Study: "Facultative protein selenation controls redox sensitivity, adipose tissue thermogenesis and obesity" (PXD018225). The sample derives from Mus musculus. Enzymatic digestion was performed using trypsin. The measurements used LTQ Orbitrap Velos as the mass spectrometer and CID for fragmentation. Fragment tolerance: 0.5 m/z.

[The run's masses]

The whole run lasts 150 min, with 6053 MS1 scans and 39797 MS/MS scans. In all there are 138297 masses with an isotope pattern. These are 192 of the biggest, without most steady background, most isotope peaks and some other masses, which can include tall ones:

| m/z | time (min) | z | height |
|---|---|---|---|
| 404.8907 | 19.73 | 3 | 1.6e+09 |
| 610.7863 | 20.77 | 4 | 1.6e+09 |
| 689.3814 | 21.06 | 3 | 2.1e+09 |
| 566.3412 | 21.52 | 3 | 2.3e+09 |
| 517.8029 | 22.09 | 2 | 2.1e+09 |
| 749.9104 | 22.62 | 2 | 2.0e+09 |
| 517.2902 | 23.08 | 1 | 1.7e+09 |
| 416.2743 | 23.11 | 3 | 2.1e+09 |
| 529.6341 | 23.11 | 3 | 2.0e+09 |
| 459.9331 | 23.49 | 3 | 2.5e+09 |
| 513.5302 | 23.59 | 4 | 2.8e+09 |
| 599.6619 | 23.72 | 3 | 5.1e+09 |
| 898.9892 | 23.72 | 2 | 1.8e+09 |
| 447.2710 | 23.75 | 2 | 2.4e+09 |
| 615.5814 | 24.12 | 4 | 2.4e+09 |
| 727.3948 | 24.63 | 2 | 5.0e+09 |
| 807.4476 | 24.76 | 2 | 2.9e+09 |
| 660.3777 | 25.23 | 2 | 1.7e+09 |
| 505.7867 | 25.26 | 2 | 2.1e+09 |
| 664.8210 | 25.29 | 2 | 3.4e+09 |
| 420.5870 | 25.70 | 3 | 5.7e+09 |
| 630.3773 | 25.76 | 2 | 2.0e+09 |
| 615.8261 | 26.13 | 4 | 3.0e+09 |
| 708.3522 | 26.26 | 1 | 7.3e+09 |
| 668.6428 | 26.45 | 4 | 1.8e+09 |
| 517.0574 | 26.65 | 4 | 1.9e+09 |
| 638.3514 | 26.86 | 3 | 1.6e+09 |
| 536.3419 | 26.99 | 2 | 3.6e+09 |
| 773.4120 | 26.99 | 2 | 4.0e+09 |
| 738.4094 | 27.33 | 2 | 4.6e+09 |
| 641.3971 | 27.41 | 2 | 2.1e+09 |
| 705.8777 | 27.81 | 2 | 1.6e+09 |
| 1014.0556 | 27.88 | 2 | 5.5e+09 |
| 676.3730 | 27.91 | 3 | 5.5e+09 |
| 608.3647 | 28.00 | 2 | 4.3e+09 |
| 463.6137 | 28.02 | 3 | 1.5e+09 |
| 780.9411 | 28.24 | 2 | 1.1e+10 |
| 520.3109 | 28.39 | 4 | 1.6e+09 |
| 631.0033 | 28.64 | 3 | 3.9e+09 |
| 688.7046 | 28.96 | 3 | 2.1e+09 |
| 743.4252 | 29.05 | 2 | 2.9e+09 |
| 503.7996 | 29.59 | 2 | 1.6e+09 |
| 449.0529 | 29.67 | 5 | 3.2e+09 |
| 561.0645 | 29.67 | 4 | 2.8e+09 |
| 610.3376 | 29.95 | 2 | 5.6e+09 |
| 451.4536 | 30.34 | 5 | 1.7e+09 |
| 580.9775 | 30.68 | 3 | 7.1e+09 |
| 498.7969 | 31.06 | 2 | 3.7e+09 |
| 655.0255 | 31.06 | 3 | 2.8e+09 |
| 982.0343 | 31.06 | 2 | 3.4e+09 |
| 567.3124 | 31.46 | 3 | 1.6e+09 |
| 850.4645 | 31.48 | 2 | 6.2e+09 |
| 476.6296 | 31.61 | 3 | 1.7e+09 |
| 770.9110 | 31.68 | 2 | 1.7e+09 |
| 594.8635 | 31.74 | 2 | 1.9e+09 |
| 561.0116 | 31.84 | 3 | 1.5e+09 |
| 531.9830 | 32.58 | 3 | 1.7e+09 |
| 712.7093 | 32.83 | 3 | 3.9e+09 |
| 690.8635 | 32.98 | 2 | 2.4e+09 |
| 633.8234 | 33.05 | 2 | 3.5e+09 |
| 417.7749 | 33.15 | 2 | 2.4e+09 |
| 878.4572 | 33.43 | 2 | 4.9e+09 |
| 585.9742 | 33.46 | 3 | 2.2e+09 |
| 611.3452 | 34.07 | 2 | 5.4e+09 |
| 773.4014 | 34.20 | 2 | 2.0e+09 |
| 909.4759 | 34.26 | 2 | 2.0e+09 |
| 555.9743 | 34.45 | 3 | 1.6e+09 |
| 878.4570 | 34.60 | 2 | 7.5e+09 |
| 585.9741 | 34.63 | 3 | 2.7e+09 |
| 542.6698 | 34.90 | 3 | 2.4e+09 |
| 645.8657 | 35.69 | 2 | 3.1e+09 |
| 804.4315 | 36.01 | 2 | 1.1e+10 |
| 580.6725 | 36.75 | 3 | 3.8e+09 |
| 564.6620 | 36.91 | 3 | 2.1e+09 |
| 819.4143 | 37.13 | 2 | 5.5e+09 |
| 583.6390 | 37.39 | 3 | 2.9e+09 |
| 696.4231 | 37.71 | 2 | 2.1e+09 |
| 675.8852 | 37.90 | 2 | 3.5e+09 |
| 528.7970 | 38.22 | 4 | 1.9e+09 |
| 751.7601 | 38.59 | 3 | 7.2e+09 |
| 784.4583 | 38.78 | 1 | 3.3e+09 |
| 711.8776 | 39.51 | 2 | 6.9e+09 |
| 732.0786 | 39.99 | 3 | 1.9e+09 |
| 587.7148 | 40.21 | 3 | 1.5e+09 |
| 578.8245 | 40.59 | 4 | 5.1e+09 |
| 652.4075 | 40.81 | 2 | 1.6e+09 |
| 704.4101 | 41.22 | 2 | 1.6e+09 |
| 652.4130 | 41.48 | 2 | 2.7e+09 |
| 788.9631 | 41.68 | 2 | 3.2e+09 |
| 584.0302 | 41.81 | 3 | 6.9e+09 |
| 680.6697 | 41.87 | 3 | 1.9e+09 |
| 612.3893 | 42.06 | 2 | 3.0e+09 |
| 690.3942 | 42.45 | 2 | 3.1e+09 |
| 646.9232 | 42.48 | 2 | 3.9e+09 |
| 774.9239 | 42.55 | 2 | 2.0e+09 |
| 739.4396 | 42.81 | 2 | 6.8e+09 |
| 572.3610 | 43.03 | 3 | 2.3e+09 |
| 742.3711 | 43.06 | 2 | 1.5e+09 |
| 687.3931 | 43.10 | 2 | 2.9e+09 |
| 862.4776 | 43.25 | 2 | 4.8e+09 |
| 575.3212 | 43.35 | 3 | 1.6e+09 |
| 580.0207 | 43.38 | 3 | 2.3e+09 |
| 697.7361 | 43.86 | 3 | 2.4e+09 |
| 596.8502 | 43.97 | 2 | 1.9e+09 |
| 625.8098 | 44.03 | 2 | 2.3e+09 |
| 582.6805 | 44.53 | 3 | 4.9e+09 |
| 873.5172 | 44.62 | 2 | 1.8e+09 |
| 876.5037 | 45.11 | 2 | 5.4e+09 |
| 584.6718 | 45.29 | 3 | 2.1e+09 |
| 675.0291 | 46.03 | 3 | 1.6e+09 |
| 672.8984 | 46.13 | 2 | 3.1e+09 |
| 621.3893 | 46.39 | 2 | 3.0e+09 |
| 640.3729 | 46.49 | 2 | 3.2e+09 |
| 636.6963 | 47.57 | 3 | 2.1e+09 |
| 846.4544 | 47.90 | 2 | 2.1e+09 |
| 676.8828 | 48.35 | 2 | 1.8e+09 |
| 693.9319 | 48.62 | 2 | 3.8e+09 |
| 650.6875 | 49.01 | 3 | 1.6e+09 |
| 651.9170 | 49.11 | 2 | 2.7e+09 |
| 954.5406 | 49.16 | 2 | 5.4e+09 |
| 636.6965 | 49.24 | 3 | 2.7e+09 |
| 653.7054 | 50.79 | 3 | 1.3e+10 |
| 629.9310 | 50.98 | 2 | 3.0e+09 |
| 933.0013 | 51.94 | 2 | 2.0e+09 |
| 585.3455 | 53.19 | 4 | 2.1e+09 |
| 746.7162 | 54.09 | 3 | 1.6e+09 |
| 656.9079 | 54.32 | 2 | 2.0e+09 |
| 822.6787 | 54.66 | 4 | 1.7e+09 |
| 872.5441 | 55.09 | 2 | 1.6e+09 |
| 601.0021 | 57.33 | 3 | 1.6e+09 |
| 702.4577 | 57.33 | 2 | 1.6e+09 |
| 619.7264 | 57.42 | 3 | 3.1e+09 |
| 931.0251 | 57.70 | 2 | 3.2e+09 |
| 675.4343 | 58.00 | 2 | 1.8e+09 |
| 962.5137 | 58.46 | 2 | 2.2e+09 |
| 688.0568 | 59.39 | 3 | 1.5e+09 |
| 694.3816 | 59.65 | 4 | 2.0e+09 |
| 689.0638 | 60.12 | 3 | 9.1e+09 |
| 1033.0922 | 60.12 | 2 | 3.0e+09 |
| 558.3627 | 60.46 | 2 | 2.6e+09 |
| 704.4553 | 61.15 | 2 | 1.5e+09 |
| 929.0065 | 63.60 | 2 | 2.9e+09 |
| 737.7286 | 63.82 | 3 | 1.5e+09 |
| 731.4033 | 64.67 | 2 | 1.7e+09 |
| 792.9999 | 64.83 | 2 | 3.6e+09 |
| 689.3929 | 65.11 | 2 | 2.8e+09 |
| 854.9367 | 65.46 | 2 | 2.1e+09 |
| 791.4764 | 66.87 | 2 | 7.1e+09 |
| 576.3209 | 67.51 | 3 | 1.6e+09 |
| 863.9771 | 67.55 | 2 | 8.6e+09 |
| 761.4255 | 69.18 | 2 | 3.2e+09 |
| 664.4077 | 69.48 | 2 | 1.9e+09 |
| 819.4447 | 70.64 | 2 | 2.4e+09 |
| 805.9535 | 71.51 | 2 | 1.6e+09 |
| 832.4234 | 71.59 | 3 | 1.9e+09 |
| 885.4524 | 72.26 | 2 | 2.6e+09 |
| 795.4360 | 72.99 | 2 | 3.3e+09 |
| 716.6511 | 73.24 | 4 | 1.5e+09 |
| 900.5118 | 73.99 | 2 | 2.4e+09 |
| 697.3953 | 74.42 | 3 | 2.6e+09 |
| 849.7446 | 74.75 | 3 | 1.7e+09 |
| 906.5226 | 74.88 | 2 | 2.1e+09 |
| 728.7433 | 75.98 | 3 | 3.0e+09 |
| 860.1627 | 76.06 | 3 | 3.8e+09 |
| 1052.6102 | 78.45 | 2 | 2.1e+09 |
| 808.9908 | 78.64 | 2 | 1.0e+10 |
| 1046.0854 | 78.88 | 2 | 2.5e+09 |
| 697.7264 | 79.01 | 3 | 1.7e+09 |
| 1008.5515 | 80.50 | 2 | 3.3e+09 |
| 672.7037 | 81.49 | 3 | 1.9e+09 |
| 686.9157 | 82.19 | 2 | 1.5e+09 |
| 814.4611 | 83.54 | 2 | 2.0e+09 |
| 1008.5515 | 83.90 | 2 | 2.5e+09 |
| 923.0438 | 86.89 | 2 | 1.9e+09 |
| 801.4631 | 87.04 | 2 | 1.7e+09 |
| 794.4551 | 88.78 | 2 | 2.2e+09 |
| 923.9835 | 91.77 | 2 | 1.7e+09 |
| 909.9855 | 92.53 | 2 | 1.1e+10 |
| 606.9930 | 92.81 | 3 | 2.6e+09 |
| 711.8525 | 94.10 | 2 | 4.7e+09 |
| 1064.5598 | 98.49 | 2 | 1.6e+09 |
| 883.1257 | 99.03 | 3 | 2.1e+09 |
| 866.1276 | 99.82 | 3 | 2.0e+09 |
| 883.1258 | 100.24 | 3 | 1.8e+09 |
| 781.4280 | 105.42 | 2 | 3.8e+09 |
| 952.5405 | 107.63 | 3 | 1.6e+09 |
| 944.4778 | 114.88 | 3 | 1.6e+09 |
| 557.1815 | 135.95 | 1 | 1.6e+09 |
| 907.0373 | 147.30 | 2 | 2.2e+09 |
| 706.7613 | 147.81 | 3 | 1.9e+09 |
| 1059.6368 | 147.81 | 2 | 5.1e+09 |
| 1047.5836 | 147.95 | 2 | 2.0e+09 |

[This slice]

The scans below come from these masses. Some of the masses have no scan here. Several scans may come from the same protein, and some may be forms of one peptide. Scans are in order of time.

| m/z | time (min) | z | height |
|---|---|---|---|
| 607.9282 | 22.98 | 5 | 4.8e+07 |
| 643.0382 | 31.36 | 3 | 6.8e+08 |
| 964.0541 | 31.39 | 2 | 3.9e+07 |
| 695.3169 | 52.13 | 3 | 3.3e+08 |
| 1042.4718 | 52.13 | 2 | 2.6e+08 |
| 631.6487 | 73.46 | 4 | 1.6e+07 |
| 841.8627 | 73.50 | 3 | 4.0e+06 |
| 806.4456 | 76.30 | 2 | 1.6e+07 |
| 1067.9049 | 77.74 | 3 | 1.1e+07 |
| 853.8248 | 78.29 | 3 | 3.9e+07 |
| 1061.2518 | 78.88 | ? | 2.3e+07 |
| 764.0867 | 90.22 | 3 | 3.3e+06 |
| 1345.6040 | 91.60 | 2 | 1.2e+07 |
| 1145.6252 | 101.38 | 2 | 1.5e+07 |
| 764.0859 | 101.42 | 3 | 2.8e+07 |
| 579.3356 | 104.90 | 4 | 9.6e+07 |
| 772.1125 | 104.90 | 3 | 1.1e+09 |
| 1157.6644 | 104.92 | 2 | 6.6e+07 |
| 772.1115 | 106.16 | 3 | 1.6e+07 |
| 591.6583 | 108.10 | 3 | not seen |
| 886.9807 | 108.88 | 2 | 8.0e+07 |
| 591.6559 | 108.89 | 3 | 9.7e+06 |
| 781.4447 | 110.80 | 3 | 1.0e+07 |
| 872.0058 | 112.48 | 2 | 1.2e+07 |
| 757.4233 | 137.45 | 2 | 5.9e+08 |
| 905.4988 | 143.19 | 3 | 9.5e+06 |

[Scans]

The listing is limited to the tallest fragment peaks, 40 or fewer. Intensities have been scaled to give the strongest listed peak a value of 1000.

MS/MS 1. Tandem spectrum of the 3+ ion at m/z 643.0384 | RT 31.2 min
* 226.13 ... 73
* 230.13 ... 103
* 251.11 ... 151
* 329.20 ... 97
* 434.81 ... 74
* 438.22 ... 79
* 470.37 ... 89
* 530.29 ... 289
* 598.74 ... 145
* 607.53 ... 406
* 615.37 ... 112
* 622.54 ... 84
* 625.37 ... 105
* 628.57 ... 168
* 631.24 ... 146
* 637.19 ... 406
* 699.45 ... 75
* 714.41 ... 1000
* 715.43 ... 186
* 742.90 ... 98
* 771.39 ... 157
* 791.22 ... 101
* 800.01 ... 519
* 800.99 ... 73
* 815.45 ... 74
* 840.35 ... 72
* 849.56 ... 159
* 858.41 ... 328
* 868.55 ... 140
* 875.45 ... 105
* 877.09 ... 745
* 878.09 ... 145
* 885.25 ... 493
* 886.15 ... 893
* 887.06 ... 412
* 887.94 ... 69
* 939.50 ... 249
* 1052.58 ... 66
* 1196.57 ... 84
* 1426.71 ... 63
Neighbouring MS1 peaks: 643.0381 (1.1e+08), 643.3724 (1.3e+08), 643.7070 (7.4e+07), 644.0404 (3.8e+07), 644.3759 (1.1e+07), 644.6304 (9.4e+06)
First choice: (tmt)-VNSLAPGAISGTEGLRR (firm, 99%)
Assignments:
y(4)^2	251.11
y(8)	875.45
y(8)^2	438.22
y(12)^2	607.53
y(14)^2	699.45
y(16)^2	800.01
b(1)	329.20
b(5)	714.41
b(7)	868.55
b(7)^2	434.81
b(8)	939.50
b(8)^2	470.37
b(9)	1052.58
b(13)	1426.71
b(16)^2	877.09
y(7)-NH3	771.39
y(8)-NH3	858.41
b(4)-H2O	625.37
a(4)	615.37
b(3) or y(10)^2	530.29
y(15)^2 or b(14)^2	742.90
b(11) or y(12)-NH3	1196.57
precursor-H2O^3	637.19
b(5) isotope	715.43

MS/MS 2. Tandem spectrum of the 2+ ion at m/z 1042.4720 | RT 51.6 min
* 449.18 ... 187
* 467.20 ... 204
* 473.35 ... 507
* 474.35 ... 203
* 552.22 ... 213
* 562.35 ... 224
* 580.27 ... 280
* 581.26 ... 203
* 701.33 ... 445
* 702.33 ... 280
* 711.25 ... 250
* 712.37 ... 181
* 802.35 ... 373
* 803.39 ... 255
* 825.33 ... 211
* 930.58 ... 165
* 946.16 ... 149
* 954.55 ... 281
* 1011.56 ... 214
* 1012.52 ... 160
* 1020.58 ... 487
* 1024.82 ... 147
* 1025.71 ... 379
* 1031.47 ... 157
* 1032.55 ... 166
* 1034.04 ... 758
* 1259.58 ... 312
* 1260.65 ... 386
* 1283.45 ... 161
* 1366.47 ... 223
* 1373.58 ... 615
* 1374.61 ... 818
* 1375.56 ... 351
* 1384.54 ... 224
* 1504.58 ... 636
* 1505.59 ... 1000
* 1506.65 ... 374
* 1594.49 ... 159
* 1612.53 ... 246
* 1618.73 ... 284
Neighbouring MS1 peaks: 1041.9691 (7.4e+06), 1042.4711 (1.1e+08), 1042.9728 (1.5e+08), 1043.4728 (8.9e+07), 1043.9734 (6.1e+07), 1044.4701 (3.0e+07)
First choice: C(nem)HTIMNC(nem)TQTC(nem)PK(tmt) (firm, 99%)
Assignments:
y(2)	473.35
y(3)	701.33
y(4)	802.35
y(5)	930.58
y(6)	1031.47
y(7)	1259.58
y(8)	1373.58
y(9)	1504.58
b(3)	467.20
b(4)	580.27
b(5)	711.25
b(6)	825.33
b(3)-H2O	449.18
b(4)-H2O	562.35
b(10)-NH3	1366.47
b(11)-NH3	1594.49
a(4)	552.22
y(2) isotope	474.35

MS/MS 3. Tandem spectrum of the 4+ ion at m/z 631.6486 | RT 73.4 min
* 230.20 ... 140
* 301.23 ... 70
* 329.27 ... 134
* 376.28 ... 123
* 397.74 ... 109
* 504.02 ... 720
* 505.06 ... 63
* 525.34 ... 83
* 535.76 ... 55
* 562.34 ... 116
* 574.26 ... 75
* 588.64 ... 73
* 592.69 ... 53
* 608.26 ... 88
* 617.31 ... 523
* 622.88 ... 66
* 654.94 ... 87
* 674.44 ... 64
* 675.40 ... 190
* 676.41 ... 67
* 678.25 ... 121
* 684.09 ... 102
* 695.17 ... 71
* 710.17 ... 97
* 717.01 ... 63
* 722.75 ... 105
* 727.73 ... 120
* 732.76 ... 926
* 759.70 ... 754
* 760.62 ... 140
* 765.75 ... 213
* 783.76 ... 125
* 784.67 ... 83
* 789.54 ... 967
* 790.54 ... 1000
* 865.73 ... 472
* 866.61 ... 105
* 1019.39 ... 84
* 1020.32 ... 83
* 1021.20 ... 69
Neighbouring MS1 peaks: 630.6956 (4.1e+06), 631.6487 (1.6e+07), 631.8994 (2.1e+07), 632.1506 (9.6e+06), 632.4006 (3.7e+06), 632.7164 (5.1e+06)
First choice: (tmt)-VPVIRPDVAK(tmt)WELSVK(tmt) (firm, 99%)
Assignments:
y(1)	376.28
y(3)	562.34
y(4)	675.40
y(7)^2	674.44
y(8)^2	710.17
y(9)^2	759.70
y(11)^2	865.73
y(15)^3	732.76
b(1)	329.27
b(3)	525.34
b(5)^2	397.74
b(7)^2	504.02
b(11)^3	574.26
b(12)^3	617.31
b(13)^3	654.94
b(14)^3	684.09
b(15)^3	717.01
a(1)	301.23
y(4) isotope	676.41

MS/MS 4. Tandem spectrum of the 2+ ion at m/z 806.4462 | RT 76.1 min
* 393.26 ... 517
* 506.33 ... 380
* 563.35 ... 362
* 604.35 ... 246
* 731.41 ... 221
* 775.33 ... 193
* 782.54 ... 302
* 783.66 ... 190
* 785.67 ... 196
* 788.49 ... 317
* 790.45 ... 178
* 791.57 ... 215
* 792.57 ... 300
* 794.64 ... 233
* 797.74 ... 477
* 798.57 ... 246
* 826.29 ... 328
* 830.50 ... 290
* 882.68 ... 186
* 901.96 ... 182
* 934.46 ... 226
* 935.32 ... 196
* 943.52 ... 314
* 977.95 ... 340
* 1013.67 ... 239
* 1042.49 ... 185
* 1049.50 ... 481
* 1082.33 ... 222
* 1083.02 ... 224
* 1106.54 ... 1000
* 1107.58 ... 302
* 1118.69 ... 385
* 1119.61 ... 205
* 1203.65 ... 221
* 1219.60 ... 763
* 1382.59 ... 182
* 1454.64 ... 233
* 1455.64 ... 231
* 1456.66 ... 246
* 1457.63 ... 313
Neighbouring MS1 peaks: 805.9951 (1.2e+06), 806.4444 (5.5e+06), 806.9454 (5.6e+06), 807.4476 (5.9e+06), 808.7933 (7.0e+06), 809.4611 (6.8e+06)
First choice: (tmt)-YLGPAVLMQ(deam)AYR (good, 95%)
Assignments:
y(6)	782.54
y(9)	1049.50
y(10)	1106.54
y(11)	1219.60
b(1)	393.26
b(2)	506.33
b(3)	563.35
b(5)	731.41
b(6)	830.50
b(7)	943.52
b(9)	1203.65
y(8)-H2O	934.46
precursor-H2O^2	797.74
y(6) isotope	783.66
y(10) isotope	1107.58

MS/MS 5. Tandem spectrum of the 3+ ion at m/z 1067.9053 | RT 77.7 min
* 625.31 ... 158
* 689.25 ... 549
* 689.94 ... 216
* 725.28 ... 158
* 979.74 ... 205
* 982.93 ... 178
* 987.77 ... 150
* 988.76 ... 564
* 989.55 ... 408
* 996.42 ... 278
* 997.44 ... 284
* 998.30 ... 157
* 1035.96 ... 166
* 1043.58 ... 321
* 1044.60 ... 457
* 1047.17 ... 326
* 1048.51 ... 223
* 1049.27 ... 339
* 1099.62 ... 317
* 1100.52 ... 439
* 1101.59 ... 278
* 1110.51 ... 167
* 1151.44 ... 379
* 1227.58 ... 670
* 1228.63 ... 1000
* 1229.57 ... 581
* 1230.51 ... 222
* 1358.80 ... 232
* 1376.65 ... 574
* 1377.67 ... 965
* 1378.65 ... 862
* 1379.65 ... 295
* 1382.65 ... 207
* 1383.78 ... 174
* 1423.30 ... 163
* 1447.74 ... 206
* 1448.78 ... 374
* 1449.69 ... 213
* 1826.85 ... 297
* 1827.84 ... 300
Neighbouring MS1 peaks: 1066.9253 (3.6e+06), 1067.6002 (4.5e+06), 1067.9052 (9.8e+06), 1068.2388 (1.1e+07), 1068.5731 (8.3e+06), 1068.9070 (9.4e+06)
First choice: (tmt)-GLGPSLTEDQPGPYLAPGLLGSNIHQQGR (tentative, 60%)
Assignments:
y(5)	625.31
y(9)	996.42
y(13)	1376.65
y(14)	1447.74
y(19)^2	987.77
b(9)	1099.62
b(10)	1227.58
b(19)^2	1047.17
y(13)-H2O	1358.80

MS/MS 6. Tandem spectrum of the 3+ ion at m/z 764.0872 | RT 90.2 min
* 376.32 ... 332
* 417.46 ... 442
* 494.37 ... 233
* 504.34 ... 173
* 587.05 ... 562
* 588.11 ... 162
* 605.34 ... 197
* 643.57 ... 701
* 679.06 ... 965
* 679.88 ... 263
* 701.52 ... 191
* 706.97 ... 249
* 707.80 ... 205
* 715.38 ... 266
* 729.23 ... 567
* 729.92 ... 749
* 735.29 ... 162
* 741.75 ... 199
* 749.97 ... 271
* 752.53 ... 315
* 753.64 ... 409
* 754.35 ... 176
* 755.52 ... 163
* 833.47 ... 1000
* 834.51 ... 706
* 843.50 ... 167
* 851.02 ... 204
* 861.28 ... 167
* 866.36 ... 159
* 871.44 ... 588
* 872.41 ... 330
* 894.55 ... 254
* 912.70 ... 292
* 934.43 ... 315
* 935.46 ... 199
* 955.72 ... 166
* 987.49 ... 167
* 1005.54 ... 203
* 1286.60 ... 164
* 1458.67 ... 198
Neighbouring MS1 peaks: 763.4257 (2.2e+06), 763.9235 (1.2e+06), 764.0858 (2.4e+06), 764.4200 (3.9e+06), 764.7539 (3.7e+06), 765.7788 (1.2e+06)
First choice: (tmt)-C(nem)NSVLPGFIATPMTQK(tmt) (good, 90%)
Assignments:
y(1)	376.32
y(2)	504.34
y(3)	605.34
y(5)	833.47
y(5)^2	417.46
y(6)	934.43
y(7)	1005.54
b(5)	871.44
b(8)^2	587.05
b(9)^2	643.57
b(10)^2	679.06
b(11)^2	729.23
b(13)^2	843.50
y(7)-H2O	987.49
y(11)-H2O^2	701.52
y(14)-H2O^2	851.02
b(5) isotope	872.41
y(6) isotope	935.46

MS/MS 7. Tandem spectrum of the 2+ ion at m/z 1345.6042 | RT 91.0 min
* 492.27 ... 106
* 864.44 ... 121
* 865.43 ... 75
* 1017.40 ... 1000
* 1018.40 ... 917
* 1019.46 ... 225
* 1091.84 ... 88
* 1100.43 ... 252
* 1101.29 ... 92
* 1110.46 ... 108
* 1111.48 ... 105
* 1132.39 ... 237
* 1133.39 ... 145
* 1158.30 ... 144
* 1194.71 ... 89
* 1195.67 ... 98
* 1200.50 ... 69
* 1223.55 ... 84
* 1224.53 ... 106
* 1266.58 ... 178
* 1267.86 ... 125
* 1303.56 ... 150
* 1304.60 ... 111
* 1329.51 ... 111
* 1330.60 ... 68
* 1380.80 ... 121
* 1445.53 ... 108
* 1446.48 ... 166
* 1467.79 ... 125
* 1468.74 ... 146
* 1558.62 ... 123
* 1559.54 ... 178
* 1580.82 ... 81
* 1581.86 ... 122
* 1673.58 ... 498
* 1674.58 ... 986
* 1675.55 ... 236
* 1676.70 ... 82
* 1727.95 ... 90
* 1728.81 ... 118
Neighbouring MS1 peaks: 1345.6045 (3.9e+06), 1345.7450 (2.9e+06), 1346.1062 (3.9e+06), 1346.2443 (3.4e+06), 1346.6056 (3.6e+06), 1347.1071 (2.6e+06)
First choice: (tmt)-EGIC(nem)GSC(nem)AMNIN(deam)GGNTLAC(nem)TR (tentative, 55%)
Assignments:
y(9)	1017.40
y(10)	1132.39
b(8)	1200.50
b(10)	1445.53
b(11)	1558.62
b(12)	1673.58
a(9)	1303.56
y(10) isotope	1133.39

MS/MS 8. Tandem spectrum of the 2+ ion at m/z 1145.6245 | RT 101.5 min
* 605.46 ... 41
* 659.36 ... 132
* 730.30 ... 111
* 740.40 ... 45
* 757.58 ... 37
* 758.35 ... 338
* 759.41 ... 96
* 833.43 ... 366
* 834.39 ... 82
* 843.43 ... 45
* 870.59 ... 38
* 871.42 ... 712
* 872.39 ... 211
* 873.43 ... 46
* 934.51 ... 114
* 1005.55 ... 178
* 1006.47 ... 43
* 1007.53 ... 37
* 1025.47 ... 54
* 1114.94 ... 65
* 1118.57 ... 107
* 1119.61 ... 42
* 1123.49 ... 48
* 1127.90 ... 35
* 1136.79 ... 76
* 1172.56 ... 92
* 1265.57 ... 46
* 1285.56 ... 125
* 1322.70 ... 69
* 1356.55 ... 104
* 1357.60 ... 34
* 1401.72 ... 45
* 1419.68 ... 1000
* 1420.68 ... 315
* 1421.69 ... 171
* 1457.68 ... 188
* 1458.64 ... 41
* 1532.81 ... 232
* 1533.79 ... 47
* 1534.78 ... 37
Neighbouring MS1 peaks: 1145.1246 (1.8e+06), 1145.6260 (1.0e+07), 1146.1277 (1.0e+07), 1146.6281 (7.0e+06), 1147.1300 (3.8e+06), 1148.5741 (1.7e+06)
The same neutral mass as scan 6, at another charge, but 11 min later. Shared peaks include scan 6's b(5), y(3), y(5), y(6) and y(7).
First choice: (tmt)-C(nem)NSVLPGFIATPMTQK(tmt) (firm, 99%)
Assignments:
y(3)	605.46
y(5)	833.43
y(6)	934.51
y(7)	1005.55
y(8)	1118.57
y(9)	1265.57
y(10)	1322.70
y(11)	1419.68
y(12)	1532.81
b(3)	659.36
b(4)	758.35
b(5)	871.42
b(7)	1025.47
b(8)	1172.56
b(9)	1285.56
b(10)	1356.55
b(11)	1457.68
y(11)-H2O	1401.72
b(4)-H2O	740.40
a(4)	730.30
a(5)	843.43
precursor-H2O^2	1136.79
b(4) isotope	759.41
y(5) isotope	834.39
b(5) isotope	872.39
y(7) isotope	1006.47
y(8) isotope	1119.61
b(10) isotope	1357.60
y(11) isotope	1420.68
b(11) isotope	1458.64
y(12) isotope	1533.79

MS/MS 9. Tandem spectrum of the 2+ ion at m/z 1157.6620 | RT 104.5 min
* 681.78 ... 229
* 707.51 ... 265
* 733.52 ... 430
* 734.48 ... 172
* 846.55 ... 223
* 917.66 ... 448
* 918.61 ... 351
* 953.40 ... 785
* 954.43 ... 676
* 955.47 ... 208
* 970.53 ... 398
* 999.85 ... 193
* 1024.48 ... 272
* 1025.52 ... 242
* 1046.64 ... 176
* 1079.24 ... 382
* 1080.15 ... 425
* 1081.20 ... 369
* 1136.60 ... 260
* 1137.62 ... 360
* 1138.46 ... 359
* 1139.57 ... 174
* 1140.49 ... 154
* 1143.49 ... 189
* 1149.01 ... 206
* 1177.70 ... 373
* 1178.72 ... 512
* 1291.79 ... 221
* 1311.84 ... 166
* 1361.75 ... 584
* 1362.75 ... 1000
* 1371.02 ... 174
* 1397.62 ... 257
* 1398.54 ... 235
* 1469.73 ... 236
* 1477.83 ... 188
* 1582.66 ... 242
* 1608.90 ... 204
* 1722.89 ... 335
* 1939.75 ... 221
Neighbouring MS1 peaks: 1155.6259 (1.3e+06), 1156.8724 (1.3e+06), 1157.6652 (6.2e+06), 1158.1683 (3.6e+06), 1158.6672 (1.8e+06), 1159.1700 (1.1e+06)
First choice: (tmt)-SYLNMDAIMEAIK(tmt)K(tmt) (firm, 99%)
Assignments:
y(2)	733.52
y(3)	846.55
y(4)	917.66
y(5)	1046.64
y(6)	1177.70
y(8)	1361.75
y(8)^2	681.78
y(13)^2	999.85
b(4)	707.51
b(6)	953.40
b(7)	1024.48
b(8)	1137.62
b(10)	1397.62
y(2) isotope	734.48
b(10) isotope	1398.54

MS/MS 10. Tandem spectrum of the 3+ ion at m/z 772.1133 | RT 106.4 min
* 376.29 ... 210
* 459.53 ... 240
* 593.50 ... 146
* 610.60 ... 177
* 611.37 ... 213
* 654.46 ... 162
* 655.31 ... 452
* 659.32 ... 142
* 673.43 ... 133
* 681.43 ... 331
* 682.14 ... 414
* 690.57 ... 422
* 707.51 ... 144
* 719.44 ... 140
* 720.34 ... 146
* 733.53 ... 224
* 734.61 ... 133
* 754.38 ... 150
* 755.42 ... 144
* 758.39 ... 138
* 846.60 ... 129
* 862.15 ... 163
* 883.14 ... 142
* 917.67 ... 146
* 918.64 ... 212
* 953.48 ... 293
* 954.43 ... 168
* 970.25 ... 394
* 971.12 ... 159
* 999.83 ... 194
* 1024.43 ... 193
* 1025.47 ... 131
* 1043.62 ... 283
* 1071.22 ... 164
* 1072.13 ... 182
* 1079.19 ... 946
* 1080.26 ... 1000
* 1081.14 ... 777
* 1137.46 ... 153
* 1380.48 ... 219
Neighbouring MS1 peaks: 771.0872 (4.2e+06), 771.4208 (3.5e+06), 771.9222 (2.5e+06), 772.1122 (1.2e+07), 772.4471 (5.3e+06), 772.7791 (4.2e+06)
Same neutral mass as scan 9, in a different charge state, but 2 min later. Recurring here: that scan's b(6), b(7), b(8), y(2), y(3), y(4), y(8)^2 and y(13)^2.
First choice: (tmt)-SYLNMDAIMEAIK(tmt)K(tmt) (firm, 99%)
Assignments:
y(1)	376.29
y(2)	733.53
y(3)	846.60
y(4)	917.67
y(4)^2	459.53
y(8)^2	681.43
y(13)^2	999.83
b(3)	593.50
b(4)	707.51
b(6)	953.48
b(7)	1024.43
b(8)	1137.46
b(13)^2	970.25
b(10)-H2O^2	690.57
y(2) isotope	734.61
b(6) isotope	954.43
b(7) isotope	1025.47

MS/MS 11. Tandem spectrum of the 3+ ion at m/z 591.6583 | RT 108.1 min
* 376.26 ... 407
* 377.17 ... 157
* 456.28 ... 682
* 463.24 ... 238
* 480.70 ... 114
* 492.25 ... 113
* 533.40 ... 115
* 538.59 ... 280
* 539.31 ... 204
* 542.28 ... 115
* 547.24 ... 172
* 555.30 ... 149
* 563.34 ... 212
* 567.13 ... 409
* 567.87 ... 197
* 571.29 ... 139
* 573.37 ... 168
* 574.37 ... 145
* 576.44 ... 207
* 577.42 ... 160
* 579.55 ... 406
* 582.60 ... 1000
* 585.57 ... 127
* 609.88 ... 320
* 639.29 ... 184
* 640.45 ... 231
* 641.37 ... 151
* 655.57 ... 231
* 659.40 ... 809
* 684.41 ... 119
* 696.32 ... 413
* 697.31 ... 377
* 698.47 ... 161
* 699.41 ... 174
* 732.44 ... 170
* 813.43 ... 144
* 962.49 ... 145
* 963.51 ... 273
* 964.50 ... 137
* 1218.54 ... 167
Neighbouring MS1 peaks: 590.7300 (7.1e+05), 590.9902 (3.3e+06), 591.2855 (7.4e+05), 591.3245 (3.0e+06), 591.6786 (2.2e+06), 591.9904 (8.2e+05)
First choice: (tmt)-LIEFC(nem)EEVPALR (firm, 99%)
Assignments:
y(5)	555.30
y(6)	684.41
y(7)	813.43
b(4)	732.44
b(7)	1218.54
b(7)^2	609.88
y(4) or b(2)	456.28
y(10)^2 or b(8)^2	659.40

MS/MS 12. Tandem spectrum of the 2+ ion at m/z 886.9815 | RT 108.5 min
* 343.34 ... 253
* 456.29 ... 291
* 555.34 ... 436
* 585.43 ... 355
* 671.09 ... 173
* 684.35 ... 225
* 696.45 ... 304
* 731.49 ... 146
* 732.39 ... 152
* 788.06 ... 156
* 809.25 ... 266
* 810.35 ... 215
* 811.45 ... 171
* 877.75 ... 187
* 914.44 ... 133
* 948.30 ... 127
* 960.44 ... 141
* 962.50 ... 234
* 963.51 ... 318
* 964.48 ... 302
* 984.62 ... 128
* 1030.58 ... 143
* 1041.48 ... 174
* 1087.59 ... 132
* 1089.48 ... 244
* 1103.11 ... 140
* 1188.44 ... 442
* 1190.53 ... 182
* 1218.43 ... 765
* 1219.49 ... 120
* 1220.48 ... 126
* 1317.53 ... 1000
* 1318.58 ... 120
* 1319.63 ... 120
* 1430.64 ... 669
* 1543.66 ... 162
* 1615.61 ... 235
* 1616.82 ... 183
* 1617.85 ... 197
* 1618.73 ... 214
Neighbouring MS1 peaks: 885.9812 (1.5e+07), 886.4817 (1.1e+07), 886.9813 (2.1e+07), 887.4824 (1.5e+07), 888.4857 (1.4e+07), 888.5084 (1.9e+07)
Same neutral mass as scan 11, in a different charge state and at about the same time. Recurring here: scan 11's b(4), b(7), y(5) and y(6).
First choice: (tmt)-LIEFC(nem)EEVPALR (firm, 99%)
Assignments:
y(5)	555.34
y(6)	684.35
y(8)	1041.48
y(9)	1188.44
y(10)	1317.53
y(11)	1430.64
b(1)	343.34
b(3)	585.43
b(4)	732.39
b(5)	960.44
b(6)	1089.48
b(7)	1218.43
a(7)	1190.53
y(4) or b(2)	456.29
precursor-H2O^2	877.75
b(7) isotope	1219.49
y(10) isotope	1318.58

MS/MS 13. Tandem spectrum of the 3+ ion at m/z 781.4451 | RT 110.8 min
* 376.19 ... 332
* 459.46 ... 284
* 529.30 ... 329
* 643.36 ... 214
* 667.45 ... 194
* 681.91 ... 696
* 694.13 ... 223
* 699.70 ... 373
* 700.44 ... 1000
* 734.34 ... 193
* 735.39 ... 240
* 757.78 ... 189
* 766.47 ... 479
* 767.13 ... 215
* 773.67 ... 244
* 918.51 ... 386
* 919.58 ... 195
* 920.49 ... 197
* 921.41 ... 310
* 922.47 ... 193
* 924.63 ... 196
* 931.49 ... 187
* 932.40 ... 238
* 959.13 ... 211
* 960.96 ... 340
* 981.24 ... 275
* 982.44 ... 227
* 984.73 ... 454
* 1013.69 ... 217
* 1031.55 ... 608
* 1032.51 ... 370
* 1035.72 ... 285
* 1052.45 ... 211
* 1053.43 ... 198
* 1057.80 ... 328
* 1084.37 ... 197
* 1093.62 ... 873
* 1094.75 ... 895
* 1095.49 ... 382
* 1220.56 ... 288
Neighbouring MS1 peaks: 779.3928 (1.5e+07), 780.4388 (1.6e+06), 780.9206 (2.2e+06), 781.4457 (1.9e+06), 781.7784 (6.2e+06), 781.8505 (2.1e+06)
First choice: (tmt)-S(fo)YLNMDAIMEAIK(tmt)K(tmt) (speculative, 25%)
Assignments:
y(1)	376.19
y(4)^2	459.46
y(8)^2	681.91
y(12)^2	918.51
b(4)	735.39
b(6)	981.24
b(7)	1052.45

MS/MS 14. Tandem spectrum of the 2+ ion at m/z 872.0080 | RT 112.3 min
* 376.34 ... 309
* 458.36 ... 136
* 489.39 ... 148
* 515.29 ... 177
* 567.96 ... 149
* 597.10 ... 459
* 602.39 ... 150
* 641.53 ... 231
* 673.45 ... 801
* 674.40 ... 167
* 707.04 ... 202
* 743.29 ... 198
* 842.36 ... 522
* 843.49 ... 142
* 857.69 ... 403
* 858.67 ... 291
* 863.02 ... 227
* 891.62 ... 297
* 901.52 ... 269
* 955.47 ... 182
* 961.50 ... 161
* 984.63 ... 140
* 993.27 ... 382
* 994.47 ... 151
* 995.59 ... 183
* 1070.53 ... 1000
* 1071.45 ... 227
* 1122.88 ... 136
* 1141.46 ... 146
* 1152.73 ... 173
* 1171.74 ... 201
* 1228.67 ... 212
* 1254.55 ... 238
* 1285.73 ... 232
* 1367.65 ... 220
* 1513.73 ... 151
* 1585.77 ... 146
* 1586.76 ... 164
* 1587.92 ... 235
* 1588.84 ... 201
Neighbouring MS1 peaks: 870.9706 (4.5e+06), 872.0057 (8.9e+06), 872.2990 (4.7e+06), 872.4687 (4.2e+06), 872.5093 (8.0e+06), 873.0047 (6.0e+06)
First choice: (tmt)-C(nem)GPMVLDALIK(tmt) (firm, 99%)
Assignments:
y(1)	376.34
y(2)	489.39
y(3)	602.39
y(4)	673.45
y(6)	901.52
y(9)	1228.67
y(10)	1285.73
b(1)	458.36
b(2)	515.29
b(4)	743.29
b(5)	842.36
b(6)	955.47
b(7)	1070.53
b(8)	1141.46
b(9)	1254.55
b(10)	1367.65
precursor-H2O^2	863.02
y(4) isotope	674.40
b(5) isotope	843.49
b(7) isotope	1071.45

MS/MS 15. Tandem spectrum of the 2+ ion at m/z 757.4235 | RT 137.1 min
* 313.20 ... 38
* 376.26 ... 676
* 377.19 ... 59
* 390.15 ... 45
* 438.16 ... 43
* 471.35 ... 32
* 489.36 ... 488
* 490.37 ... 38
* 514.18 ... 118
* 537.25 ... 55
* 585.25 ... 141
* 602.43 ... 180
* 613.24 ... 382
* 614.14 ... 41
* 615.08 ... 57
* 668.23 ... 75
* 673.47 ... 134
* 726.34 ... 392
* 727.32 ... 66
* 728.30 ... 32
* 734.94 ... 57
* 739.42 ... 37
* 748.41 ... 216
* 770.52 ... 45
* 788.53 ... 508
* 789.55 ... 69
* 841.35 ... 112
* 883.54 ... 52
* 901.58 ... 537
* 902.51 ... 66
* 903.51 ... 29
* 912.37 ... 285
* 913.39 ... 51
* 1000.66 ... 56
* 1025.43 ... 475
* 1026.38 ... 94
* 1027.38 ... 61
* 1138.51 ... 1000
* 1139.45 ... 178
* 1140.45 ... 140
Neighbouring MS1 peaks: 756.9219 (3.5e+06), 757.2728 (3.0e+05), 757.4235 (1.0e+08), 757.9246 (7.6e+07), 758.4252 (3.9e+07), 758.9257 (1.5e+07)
Compared with scan 14, this peptide measures about 229.17 Da lighter. Recurring here: scan 14's y(1), y(2), y(3), y(4) and y(6). Shifted by that mass: scan 14's b(4) to 514.18, b(5) to 613.24, b(6) to 726.34, b(7) to 841.35, b(8) to 912.37.
First choice: C(nem)GPMVLDALIK(tmt) (firm, 99%)
Assignments:
y(1)	376.26
y(2)	489.36
y(3)	602.43
y(4)	673.47
y(5)	788.53
y(6)	901.58
y(7)	1000.66
y(9)^2	615.08
b(4)	514.18
b(5)	613.24
b(6)	726.34
b(7)	841.35
b(8)	912.37
b(9)	1025.43
b(10)	1138.51
y(2)-H2O	471.35
y(5)-H2O	770.52
y(6)-H2O	883.54
a(5)	585.25
precursor-H2O^2	748.41
y(1) isotope	377.19
y(2) isotope	490.37
b(5) isotope	614.14
b(6) isotope	727.32
y(5) isotope	789.55
y(6) isotope	902.51
b(8) isotope	913.39
b(9) isotope	1026.38
b(10) isotope	1139.45

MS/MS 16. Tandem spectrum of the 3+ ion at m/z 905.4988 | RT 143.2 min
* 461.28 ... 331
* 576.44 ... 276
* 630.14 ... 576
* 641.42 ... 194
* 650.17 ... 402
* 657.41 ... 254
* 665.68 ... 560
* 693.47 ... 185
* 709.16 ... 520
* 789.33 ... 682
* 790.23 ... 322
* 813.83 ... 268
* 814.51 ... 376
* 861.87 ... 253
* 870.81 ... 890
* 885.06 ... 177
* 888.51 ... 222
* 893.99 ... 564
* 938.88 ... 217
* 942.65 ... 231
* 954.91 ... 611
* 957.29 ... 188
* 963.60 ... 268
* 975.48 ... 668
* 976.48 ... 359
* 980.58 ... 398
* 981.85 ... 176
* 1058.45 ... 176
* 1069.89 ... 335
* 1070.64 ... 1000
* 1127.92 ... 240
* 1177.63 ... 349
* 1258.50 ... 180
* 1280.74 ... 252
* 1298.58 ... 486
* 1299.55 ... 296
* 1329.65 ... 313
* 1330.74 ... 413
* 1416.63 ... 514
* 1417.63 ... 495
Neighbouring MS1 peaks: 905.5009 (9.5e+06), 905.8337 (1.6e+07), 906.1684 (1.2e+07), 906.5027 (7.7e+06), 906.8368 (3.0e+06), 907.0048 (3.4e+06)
First choice: (tmt)-LNVTSTWNLASPLLSVNVDGTQR (good, 90%)
Assignments:
y(4)	461.28
y(5)	576.44
y(7)	789.33
y(8)	888.51
y(9)	975.48
y(12)	1298.58
y(12)^2	650.17
y(13)^2	693.47
b(4)	657.41
b(9)	1258.50
b(10)	1329.65
b(11)	1416.63
b(11)^2	709.16
b(13)^2	813.83
b(14)^2	870.81
b(16)^2	963.60
b(18)^2	1069.89
b(19)^2	1127.92
y(9)-H2O	957.29
y(12)-H2O	1280.74
b(14)-H2O^2 or b(14)-NH3^2	861.87
y(7) isotope	790.23
y(9) isotope	976.48
y(12) isotope	1299.55
b(11) isotope	1417.63

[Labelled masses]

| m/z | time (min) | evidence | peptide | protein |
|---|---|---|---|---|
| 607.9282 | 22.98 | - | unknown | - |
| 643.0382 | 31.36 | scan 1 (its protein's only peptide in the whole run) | (tmt)-VNSLAPGAISGTEGLRR | Decr2 (rests on one peptide) |
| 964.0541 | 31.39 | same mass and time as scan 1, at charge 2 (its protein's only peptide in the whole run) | (tmt)-VNSLAPGAISGTEGLRR | Decr2 (rests on one peptide) |
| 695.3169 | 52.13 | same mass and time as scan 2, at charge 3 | C(nem)HTIMNC(nem)TQTC(nem)PK(tmt) | Sdhb |
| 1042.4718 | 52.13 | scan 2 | C(nem)HTIMNC(nem)TQTC(nem)PK(tmt) | Sdhb |
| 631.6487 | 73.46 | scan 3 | (tmt)-VPVIRPDVAK(tmt)WELSVK(tmt) | Pcca |
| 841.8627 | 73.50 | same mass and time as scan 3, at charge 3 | (tmt)-VPVIRPDVAK(tmt)WELSVK(tmt) | Pcca |
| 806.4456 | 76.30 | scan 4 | (tmt)-YLGPAVLMQ(deam)AYR | Sdhb |
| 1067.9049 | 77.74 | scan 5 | (tmt)-GLGPSLTEDQPGPYLAPGLLGSNIHQQGR (uncertain) | Bad, if the peptide is right |
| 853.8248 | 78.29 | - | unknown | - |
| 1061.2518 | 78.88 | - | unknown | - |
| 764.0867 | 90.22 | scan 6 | (tmt)-C(nem)NSVLPGFIATPMTQK(tmt) | Hsd17b8 |
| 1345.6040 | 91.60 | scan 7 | (tmt)-EGIC(nem)GSC(nem)AMNIN(deam)GGNTLAC(nem)TR (uncertain) | Sdhb, if the peptide is right |
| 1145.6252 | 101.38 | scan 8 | (tmt)-C(nem)NSVLPGFIATPMTQK(tmt) | Hsd17b8 |
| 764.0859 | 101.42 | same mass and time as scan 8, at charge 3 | (tmt)-C(nem)NSVLPGFIATPMTQK(tmt) | Hsd17b8 |
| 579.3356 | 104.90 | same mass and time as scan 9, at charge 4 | (tmt)-SYLNMDAIMEAIK(tmt)K(tmt) | Pcca |
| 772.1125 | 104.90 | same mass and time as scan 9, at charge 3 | (tmt)-SYLNMDAIMEAIK(tmt)K(tmt) | Pcca |
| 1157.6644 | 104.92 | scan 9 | (tmt)-SYLNMDAIMEAIK(tmt)K(tmt) | Pcca |
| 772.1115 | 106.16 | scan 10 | (tmt)-SYLNMDAIMEAIK(tmt)K(tmt) | Pcca |
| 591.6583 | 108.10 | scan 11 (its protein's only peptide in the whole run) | (tmt)-LIEFC(nem)EEVPALR | Ifi211 (rests on one peptide) |
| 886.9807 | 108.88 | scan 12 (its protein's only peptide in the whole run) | (tmt)-LIEFC(nem)EEVPALR | Ifi211 (rests on one peptide) |
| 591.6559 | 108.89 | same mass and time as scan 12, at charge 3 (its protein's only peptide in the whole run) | (tmt)-LIEFC(nem)EEVPALR | Ifi211 (rests on one peptide) |
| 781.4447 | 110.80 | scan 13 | (tmt)-S(fo)YLNMDAIMEAIK(tmt)K(tmt) (only a guess) | Pcca, if the peptide is right |
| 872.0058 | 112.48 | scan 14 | (tmt)-C(nem)GPMVLDALIK(tmt) | Sdhb |
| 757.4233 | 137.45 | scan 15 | C(nem)GPMVLDALIK(tmt) | Sdhb |
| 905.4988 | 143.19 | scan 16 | (tmt)-LNVTSTWNLASPLLSVNVDGTQR | Pcca |

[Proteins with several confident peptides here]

- Scans 2, 4, 14 and 15: 3 peptides of Succinate dehydrogenase [ubiquinone] iron-sulfur subunit, mitochondrial (Sdhb, Q9CQA3). These scans cover residues 70-80, 208-219 and 245-257 of its 282 residues. Scan 7 may belong here too.
- Scans 3, 9, 10 and 16: 3 peptides of Propionyl-CoA carboxylase alpha chain, mitochondrial (Pcca, Q91ZA3). These scans cover residues 116-129, 545-560 and 586-608 of its 724 residues. Scan 13 may belong here too.